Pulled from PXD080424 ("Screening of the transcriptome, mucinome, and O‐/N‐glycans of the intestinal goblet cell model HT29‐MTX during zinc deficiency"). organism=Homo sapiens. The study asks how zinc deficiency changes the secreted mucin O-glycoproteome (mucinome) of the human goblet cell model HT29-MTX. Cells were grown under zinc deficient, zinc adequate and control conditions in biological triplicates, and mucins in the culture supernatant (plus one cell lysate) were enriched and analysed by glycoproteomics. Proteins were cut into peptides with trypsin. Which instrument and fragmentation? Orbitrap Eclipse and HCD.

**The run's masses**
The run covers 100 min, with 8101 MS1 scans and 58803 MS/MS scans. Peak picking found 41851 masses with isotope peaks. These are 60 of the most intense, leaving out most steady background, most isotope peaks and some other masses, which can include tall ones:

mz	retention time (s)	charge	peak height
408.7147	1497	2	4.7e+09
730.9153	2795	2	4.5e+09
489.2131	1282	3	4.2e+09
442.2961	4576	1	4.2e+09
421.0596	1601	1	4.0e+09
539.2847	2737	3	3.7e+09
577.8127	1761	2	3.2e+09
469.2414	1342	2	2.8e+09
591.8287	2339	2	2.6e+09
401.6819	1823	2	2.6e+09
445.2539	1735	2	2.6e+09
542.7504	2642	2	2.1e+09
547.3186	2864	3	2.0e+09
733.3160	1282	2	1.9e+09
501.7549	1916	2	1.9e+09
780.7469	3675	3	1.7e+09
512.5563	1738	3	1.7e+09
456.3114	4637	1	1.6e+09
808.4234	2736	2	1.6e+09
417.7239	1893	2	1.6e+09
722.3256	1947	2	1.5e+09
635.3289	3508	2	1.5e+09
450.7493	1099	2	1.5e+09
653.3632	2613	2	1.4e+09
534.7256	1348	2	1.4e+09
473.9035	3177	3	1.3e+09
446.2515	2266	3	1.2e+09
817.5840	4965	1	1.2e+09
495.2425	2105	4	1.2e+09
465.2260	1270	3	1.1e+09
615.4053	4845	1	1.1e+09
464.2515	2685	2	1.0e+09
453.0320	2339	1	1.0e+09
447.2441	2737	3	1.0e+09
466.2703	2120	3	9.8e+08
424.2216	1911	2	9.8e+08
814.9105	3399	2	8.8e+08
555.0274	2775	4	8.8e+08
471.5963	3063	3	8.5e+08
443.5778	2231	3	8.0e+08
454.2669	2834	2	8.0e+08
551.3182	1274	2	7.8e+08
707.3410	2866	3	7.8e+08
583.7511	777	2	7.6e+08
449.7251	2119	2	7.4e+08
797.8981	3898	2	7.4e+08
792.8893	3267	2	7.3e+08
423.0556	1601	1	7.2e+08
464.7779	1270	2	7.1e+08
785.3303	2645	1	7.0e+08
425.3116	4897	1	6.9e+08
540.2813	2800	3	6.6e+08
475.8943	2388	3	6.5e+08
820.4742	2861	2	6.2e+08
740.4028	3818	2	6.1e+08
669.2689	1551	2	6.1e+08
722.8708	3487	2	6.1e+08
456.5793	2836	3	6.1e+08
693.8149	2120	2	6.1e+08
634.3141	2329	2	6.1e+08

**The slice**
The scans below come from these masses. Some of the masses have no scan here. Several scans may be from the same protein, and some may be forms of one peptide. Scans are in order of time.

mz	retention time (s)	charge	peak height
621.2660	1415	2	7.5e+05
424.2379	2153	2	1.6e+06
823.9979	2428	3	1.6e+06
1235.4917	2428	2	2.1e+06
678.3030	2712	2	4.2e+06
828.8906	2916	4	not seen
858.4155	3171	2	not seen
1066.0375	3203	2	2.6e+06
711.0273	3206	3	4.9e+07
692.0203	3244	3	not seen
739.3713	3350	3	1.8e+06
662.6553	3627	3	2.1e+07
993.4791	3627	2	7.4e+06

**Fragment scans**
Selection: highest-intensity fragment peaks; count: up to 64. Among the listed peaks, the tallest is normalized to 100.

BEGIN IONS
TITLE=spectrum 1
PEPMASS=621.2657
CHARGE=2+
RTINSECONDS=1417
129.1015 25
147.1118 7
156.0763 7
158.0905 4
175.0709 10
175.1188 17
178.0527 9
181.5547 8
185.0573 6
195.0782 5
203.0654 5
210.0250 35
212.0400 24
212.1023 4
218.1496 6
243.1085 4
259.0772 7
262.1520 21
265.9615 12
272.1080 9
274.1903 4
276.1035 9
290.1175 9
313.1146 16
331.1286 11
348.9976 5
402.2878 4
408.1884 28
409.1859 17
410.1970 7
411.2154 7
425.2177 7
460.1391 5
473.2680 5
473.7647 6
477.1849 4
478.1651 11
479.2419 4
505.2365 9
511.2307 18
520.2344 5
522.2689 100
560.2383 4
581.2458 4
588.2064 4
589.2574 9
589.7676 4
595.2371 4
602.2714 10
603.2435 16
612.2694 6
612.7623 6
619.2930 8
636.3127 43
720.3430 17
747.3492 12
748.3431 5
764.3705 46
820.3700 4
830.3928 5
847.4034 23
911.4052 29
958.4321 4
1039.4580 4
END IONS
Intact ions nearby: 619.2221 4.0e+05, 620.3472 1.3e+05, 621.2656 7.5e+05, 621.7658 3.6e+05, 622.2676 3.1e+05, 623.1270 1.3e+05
Annotated peaks:
175.1188,y1
262.1520,y2
425.2177,y3
522.2689,y4
636.3127,y5
764.3705,y6
911.4052,y7
1039.4580,y8
520.2344,y8++
203.0654,b2
331.1286,b3
478.1651,b4
158.0905,y1-NH3
408.1884,y3-NH3
505.2365,y4-NH3
619.2930,y5-NH3
747.3492,y6-NH3
847.4034,y7-CH4SO
511.2307,y8-H2O++
185.0573,b2-H2O
313.1146,b3-H2O
588.2064,b5-H2O
175.0709,a2
612.2694,precursor-H2O++
612.7623,precursor-NH3++
212.1023,NP internal
243.1085,QN internal
276.1035,QM(ox) internal
Peptide call: DSQM(ox)QNPYSR
Estimated probability: 99%

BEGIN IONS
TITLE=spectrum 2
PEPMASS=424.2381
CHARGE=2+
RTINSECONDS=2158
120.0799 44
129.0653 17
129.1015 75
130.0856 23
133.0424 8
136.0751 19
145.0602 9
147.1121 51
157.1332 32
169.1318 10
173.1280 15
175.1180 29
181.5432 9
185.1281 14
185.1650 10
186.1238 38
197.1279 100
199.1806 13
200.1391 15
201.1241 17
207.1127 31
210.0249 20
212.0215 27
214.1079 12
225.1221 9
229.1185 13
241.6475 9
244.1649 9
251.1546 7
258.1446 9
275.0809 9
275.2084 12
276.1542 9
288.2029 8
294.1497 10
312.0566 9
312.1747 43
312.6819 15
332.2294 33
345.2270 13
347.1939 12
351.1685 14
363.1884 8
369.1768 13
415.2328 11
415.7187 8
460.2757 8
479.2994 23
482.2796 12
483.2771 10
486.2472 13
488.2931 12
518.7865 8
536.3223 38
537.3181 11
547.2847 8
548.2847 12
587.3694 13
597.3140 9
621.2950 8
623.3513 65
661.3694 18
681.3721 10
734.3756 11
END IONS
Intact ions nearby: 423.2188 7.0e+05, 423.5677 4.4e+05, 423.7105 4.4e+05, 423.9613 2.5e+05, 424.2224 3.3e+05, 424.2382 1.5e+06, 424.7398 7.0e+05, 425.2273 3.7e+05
Annotated peaks:
147.1121,y1
275.2084,y2
332.2294,y3
479.2994,y4
536.3223,y5
623.3513,y6
312.1747,y6++
225.1221,b2
369.1768,b4
129.1015,y1-H2O
130.0856,y1-NH3
207.1127,b2-H2O
294.1497,b3-H2O
351.1685,b4-H2O
197.1279,a2
415.2328,precursor-H2O++
415.7187,precursor-NH3++
145.0602,SG internal
173.1280,IS-CO internal
186.1238,GK internal
201.1241,IS internal
258.1446,ISG internal
120.0799,Imm-F
Peptide call: (pyro)-QISGFGKK
Estimated probability: 99%

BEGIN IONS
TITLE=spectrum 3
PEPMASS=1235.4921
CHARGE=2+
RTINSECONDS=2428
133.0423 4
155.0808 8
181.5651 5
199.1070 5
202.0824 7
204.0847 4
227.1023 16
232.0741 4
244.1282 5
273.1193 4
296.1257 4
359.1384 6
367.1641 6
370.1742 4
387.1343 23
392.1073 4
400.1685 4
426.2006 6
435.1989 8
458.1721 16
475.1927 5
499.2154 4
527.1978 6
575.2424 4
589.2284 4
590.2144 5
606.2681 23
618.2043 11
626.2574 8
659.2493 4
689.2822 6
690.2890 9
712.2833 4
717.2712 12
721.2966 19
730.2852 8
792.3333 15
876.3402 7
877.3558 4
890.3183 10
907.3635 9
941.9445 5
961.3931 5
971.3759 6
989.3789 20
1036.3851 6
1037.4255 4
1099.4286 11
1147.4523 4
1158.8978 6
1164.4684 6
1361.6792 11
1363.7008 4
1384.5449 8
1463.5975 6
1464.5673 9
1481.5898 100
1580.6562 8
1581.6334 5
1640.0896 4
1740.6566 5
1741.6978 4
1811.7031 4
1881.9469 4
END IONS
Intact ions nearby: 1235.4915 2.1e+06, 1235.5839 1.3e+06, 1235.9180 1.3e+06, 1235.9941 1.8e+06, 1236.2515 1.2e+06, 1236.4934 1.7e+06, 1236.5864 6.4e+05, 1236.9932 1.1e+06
Annotated peaks:
435.1989,y3
606.2681,y5
721.2966,y6
792.3333,y7
907.3635,y8
1036.3851,y9
1164.4684,y10
1384.5449,y12
1481.5898,y13
1580.6562,y14
1811.7031,y16
1099.4286,y19++
202.0824,b3
273.1193,b4
370.1742,b5
499.2154,b6
659.2493,b7
730.2852,b8
890.3183,b9
989.3789,b10
589.2284,y5-NH3
1147.4523,y10-NH3
1463.5975,y13-H2O
1464.5673,y13-NH3
712.2833,b8-H2O
971.3759,b10-H2O
961.3931,a10
155.0808,PG internal
199.1070,PE-CO internal
227.1023,PE internal
232.0741,C(cam)A internal
387.1343,PEC(cam) internal
392.1073,C(cam)AC(cam) internal
458.1721,APEC(cam) internal
575.2424,PGYQE internal
618.2043,PEC(cam)AC(cam) internal
717.2712,PEC(cam)AC(cam)V internal
133.0423,Imm-C(cam)
Peptide call: SGGAPEC(cam)AC(cam)VPGYQEDAN(deam)GNC(cam)QK
Estimated probability: 99%

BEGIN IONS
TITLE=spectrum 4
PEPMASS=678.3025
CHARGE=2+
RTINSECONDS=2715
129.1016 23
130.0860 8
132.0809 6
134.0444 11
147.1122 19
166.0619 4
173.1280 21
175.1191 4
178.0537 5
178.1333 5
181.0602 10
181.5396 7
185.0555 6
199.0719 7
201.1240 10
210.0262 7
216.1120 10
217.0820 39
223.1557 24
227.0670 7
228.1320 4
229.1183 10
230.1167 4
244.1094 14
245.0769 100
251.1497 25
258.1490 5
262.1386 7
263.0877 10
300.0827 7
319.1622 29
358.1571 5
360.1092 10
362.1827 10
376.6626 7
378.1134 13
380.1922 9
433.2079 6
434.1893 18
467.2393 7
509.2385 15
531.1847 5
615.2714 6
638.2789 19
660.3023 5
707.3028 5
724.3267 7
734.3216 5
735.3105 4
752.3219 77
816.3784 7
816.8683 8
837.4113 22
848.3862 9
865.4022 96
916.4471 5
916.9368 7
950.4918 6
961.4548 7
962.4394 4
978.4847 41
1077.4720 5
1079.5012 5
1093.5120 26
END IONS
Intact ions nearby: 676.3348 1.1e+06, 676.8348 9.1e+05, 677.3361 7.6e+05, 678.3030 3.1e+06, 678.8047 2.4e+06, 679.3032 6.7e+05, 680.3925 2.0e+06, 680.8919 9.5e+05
Annotated peaks:
134.0444,y1
263.0877,y2
378.1134,y3
251.1497,b2
380.1922,b3
509.2385,b4
638.2789,b5
752.3219,b6
376.6626,b6++
865.4022,b7
433.2079,b7++
978.4847,b8
1093.5120,b9
245.0769,y2-H2O
362.1827,b3-H2O
848.3862,b7-NH3
961.4548,b8-NH3
223.1557,a2
724.3267,a6
837.4113,a7
950.4918,a8
201.1240,ID-CO internal
228.1320,NL internal
229.1183,ID internal
358.1571,IDE internal
Peptide call: HIEEENLIDED
Estimated probability: 99%

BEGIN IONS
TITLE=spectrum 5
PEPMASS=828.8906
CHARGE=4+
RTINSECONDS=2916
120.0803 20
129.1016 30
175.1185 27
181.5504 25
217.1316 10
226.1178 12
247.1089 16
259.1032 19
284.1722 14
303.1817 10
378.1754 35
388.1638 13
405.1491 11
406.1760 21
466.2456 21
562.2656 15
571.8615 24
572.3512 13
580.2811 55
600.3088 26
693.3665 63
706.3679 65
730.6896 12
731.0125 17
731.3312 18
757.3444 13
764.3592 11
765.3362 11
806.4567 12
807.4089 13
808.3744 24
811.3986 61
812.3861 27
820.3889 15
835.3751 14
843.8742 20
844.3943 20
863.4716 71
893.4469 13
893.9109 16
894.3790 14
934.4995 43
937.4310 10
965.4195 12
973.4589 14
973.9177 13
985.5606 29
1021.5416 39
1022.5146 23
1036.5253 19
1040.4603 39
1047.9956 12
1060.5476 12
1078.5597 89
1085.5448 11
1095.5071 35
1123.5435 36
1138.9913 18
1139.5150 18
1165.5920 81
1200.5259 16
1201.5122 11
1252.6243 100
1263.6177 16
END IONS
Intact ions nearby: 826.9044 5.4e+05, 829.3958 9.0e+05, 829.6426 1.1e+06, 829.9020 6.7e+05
Annotated peaks:
284.1722,y2
757.3444,y6
1040.4603,y9
808.3744,y14++
843.8742,y15++
1095.5071,y19++
1138.9913,y20++
600.3088,b5
811.3986,b7
1036.5253,b9
1123.5435,b10
764.3592,b13++
129.1016,y1-H2O
466.2456,y4-NH3
580.2811,y5-NH3
406.1760,y7-NH3++
835.3751,y15-NH3++
120.0803,Imm-F
Peptide call: SDLQRPNPQSPFC(cam)VASSLKC(cam)PDAC(cam)NAQHK
Estimated probability: 90%

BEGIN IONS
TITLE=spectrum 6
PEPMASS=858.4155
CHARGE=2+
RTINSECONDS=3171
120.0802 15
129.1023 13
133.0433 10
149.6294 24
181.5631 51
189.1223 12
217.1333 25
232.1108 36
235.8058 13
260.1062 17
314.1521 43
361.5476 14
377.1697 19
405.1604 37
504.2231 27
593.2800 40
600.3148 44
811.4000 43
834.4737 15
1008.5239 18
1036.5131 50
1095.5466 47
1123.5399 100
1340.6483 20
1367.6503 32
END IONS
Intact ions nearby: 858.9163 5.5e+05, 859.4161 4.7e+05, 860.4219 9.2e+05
Against scan 5, the neutral mass is about 1596.72 Da lighter. Shared peaks include that scan's b5, b7, b9 and b10.
Annotated peaks:
189.1223,y2
593.2800,y5
600.3148,b5
811.4000,b7
1036.5131,b9
1123.5399,b10
1367.6503,b12
1095.5466,a10
232.1108,C(cam)V-CO internal
260.1062,C(cam)V internal
504.2231,PFC(cam)V internal
120.0802,Imm-F
133.0433,Imm-C(cam)
Peptide call: SDLQRPNPQSPFC(cam)VA
Estimated probability: 90%

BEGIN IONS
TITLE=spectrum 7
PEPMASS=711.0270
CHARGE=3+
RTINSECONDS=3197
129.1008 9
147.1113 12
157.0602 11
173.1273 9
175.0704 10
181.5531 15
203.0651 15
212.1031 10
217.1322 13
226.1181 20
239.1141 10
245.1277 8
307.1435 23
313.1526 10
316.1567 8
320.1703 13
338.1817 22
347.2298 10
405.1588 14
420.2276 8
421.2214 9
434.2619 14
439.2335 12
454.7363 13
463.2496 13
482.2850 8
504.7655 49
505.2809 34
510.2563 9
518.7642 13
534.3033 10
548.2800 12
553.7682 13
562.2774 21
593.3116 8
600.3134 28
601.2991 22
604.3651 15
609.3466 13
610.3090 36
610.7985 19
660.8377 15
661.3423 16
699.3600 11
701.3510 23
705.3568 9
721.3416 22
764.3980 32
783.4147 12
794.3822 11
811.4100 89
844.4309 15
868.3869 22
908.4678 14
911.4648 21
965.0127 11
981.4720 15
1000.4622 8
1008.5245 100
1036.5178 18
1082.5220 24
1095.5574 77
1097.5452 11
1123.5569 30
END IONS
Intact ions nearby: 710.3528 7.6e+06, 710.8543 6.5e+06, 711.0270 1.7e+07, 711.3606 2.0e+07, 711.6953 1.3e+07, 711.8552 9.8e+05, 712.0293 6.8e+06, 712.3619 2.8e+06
Relative to scan 6, this peptide measures about 415.24 Da heavier. Recurring here: scan 6's b5, b7, b9 and b10. Moved by the same mass: scan 6's y2 to 604.3651 (y6 here), y5 to 1008.5245 (y9 here).
Annotated peaks:
147.1113,y1
347.2298,y3
434.2619,y4
604.3651,y6
764.3980,y7
911.4648,y8
1008.5245,y9
504.7655,y9++
1095.5574,y10
548.2800,y10++
660.8377,y12++
844.4309,y15++
965.0127,y17++
203.0651,b2
600.3134,b5
811.4100,b7
908.4678,b8
454.7363,b8++
1036.5178,b9
518.7642,b9++
1123.5569,b10
562.2774,b10++
610.7985,b11++
794.3822,b7-NH3
510.2563,b9-NH3++
553.7682,b10-NH3++
175.0704,a2
783.4147,a7
705.3568,precursor-NH3+++
212.1031,PN internal
217.1322,PF-CO internal
226.1181,PQ internal
245.1277,PF internal
313.1526,PQS internal
405.1588,PFC(cam) internal
661.3423,y12++ isotope
Peptide call: SDLQRPNPQSPFC(cam)VASSLK
Estimated probability: 99%
Probably co-isolated: SLHTLFGDELC(cam)K (2+, m/z 710.35): y2 307.1435, b3 338.1817, y3 420.2276, b4 439.2335, y7 868.3869, y8 981.4720, y9 1082.5220

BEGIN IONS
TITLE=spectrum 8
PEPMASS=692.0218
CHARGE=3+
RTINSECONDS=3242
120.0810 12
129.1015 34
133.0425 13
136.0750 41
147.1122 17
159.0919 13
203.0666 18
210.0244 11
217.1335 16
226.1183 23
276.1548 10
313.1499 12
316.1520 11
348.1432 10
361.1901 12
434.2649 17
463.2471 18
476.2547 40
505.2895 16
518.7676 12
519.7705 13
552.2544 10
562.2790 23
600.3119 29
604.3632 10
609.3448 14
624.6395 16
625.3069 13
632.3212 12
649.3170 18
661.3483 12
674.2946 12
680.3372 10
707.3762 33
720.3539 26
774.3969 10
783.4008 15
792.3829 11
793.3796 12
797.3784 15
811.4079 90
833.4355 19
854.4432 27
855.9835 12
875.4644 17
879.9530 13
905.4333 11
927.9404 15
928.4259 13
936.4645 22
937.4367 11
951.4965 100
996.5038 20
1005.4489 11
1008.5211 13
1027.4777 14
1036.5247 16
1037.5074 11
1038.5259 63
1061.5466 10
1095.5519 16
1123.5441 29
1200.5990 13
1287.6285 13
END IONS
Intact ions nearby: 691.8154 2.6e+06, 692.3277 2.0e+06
Compared with scan 7, this peptide measures about 57.02 Da lighter. Recurring here: scan 7's b7, b9, b9++, b10, b10++, y1, y4 and y6. Moved by the same mass, divided by the ion's charge: that scan's y7 to 707.3762, y8 to 854.4432, y9 to 951.4965, y9++ to 476.2547, y10 to 1038.5259.
Annotated peaks:
147.1122,y1
434.2649,y4
505.2895,y5
604.3632,y6
707.3762,y7
854.4432,y8
951.4965,y9
476.2547,y9++
1038.5259,y10
519.7705,y10++
632.3212,y12++
879.9530,y16++
203.0666,b2
316.1520,b3
600.3119,b5
811.4079,b7
1036.5247,b9
518.7676,b9++
1123.5441,b10
562.2790,b10++
129.1015,y1-H2O
680.3372,b6-NH3
793.3796,b7-H2O
1008.5211,a9
1095.5519,a10
226.1183,PQ internal
313.1499,PQS internal
120.0810,Imm-F
Peptide call: SDLQRPNPQSPFCVASSLK
Estimated probability: 99%

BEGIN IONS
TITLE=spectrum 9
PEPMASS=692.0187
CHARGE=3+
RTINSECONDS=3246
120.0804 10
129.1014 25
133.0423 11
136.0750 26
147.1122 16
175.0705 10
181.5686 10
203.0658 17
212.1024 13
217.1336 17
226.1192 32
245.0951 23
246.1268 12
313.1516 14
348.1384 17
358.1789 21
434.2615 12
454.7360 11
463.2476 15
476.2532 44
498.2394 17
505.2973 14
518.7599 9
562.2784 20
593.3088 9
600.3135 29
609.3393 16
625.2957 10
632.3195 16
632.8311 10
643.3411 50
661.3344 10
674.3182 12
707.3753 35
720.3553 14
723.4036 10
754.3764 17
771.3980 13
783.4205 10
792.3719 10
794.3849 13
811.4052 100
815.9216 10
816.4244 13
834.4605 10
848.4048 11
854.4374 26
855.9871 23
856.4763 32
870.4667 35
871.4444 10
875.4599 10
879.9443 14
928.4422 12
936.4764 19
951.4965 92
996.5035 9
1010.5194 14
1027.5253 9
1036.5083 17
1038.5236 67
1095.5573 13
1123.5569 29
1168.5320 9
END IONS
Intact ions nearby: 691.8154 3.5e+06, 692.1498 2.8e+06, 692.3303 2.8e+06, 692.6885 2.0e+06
The same precursor as scan 8 and at about the same time. Recurring here: that scan's y5, y7, y8, y9, y9++, y10, y12++ and y16++.
Annotated peaks:
147.1122,y1
434.2615,y4
505.2973,y5
707.3753,y7
854.4374,y8
951.4965,y9
476.2532,y9++
1038.5236,y10
632.3195,y12++
815.9216,y15++
879.9443,y16++
936.4764,y17++
203.0658,b2
600.3135,b5
811.4052,b7
454.7360,b8++
1036.5083,b9
518.7599,b9++
1123.5569,b10
562.2784,b10++
129.1014,y1-H2O
871.4444,y16-NH3++
794.3849,b7-NH3
175.0705,a2
1095.5573,a10
212.1024,PN internal
226.1192,PQ internal
313.1516,PQS internal
348.1384,PFC internal
120.0804,Imm-F
816.4244,y15++ isotope
Peptide call: SDLQRPNPQSPFCVASSLK
Estimated probability: 99%

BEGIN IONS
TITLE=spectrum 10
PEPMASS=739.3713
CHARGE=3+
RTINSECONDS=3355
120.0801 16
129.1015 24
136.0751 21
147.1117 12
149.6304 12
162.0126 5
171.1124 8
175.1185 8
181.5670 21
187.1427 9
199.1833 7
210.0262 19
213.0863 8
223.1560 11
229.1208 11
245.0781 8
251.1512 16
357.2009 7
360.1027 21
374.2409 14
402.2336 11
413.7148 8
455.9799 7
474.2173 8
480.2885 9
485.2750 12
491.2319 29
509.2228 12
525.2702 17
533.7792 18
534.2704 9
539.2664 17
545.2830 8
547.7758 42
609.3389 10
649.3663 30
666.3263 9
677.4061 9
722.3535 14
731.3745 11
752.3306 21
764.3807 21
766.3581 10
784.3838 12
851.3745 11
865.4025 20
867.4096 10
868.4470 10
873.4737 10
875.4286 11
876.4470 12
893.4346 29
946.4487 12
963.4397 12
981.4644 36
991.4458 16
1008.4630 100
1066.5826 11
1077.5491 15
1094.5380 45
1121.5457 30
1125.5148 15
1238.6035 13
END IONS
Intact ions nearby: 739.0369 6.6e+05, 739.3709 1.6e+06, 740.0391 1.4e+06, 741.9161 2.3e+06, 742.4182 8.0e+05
Annotated peaks:
147.1117,y1
374.2409,y3
649.3663,y5
764.3807,y6
893.4346,y7
1008.4630,y8
1121.5457,y9
480.2885,b4
609.3389,b5
867.4096,b7
981.4644,b8
491.2319,b8++
1094.5380,b9
547.7758,b9++
129.1015,y1-H2O
485.2750,y4-NH3
875.4286,y7-H2O
991.4458,y8-NH3
666.3263,y11-NH3++
963.4397,b8-H2O
539.2664,b9-NH3++
223.1560,HI-CO internal
245.0781,DE internal
251.1512,HI internal
360.1027,DED internal
120.0801,Imm-F
Peptide call: TKHIEEENLIDEDFQNLK at M+1
Estimated probability: 99%

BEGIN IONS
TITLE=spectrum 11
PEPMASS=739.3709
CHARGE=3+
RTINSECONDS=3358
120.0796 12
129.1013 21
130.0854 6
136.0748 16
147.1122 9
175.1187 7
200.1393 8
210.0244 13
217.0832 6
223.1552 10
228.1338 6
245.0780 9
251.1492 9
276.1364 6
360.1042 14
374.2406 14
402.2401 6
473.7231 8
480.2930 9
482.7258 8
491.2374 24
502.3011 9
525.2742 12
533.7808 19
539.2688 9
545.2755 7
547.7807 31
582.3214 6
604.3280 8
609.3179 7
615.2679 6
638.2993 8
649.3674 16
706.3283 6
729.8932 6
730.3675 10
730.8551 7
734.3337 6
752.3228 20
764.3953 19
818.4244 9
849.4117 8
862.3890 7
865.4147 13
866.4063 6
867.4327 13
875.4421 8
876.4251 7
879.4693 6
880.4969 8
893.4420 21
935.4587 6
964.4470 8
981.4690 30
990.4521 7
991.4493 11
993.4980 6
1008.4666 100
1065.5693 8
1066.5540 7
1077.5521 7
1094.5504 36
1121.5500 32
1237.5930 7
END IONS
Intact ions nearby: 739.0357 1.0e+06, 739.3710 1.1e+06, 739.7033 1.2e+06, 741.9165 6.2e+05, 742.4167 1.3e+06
Annotated peaks:
147.1122,y1
374.2406,y3
502.3011,y4
649.3674,y5
764.3953,y6
893.4420,y7
1008.4666,y8
1121.5500,y9
480.2930,b4
867.4327,b7
981.4690,b8
491.2374,b8++
1094.5504,b9
547.7807,b9++
604.3280,b10++
129.1013,y1-H2O
130.0854,y1-NH3
876.4251,y7-NH3
990.4521,y8-H2O
991.4493,y8-NH3
730.3675,y12-H2O++
730.8551,y12-NH3++
849.4117,b7-H2O
964.4470,b8-NH3
482.7258,b8-NH3++
539.2688,b9-NH3++
1066.5540,a9
200.1393,NL-CO internal
217.0832,DE-CO internal
223.1552,HI-CO internal
228.1338,NL internal
245.0780,DE internal
251.1492,HI internal
276.1364,FQ internal
360.1042,DED internal
120.0796,Imm-F
Peptide call: TKHIEEENLIDEDFQNLK at M+1
Estimated probability: 99%

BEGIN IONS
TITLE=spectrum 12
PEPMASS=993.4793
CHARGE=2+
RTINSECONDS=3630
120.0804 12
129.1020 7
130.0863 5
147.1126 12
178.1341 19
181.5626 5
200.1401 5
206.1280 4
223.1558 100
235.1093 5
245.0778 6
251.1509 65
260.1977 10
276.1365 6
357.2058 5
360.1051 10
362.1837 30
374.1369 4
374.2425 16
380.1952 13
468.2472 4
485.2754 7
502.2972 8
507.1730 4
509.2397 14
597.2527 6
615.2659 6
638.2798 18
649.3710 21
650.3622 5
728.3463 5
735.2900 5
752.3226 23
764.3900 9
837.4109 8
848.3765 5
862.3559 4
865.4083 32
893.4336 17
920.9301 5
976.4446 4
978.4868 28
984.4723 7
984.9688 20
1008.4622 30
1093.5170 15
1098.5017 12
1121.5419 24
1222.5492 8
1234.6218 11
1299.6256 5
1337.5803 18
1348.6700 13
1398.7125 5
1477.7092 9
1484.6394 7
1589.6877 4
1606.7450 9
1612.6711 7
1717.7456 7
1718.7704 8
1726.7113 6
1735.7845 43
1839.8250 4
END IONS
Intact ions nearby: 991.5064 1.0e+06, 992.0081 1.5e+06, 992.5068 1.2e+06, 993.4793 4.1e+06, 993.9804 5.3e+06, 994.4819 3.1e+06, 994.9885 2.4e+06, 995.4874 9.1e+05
Relative to scan 4, this peptide measures about 630.35 Da heavier. The peaks in common include that scan's b2, b3, b4, b5, b6, b7, b8 and b9. Moved by the same mass: that scan's y1 to 764.3900 (y6 here), y2 to 893.4336 (y7 here), y3 to 1008.4622 (y8 here).
Annotated peaks:
147.1126,y1
260.1977,y2
374.2425,y3
502.2972,y4
649.3710,y5
764.3900,y6
893.4336,y7
1008.4622,y8
1121.5419,y9
1234.6218,y10
1348.6700,y11
1477.7092,y12
1606.7450,y13
1735.7845,y14
251.1509,b2
380.1952,b3
509.2397,b4
638.2798,b5
752.3226,b6
865.4083,b7
978.4868,b8
1093.5170,b9
1222.5492,b10
1337.5803,b11
1484.6394,b12
1839.8250,b15
129.1020,y1-H2O
130.0863,y1-NH3
485.2754,y4-NH3
1718.7704,y14-NH3
362.1837,b3-H2O
735.2900,b6-NH3
848.3765,b7-NH3
223.1558,a2
837.4109,a7
984.4723,precursor-H2O++
984.9688,precursor-NH3++
245.0778,DE internal
360.1051,DED internal
507.1730,DEDF internal
120.0804,Imm-F
Peptide call: HIEEENLIDEDFQNLK
Estimated probability: 99%

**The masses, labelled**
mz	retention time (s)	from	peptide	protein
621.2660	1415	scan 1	DSQM(ox)QNPYSR	MUC13
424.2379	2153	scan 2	(pyro)-QISGFGKK	CD46
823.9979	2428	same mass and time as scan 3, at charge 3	SGGAPEC(cam)AC(cam)VPGYQEDAN(deam)GNC(cam)QK	MUC13
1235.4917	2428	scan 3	SGGAPEC(cam)AC(cam)VPGYQEDAN(deam)GNC(cam)QK	MUC13
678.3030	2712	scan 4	HIEEENLIDED	MUC13
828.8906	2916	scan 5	SDLQRPNPQSPFC(cam)VASSLKC(cam)PDAC(cam)NAQHK	MUC13
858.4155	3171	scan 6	SDLQRPNPQSPFC(cam)VA	MUC13
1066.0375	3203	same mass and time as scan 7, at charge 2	SDLQRPNPQSPFC(cam)VASSLK	MUC13
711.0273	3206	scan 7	SDLQRPNPQSPFC(cam)VASSLK	MUC13
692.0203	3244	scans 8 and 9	SDLQRPNPQSPFCVASSLK	MUC13
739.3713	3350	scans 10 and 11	TKHIEEENLIDEDFQNLK at M+1	MUC13
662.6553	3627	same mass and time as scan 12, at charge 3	HIEEENLIDEDFQNLK	MUC13
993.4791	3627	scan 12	HIEEENLIDEDFQNLK	MUC13

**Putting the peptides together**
- Scans 1, 3, 4, 5, 6, 7, 8, 9, 10, 11 and 12: 8 peptides of Mucin-13 (MUC13, Q9H3R2). These scans cover residues 348-376, 383-405, 451-468 and 494-503 of its 512 residues.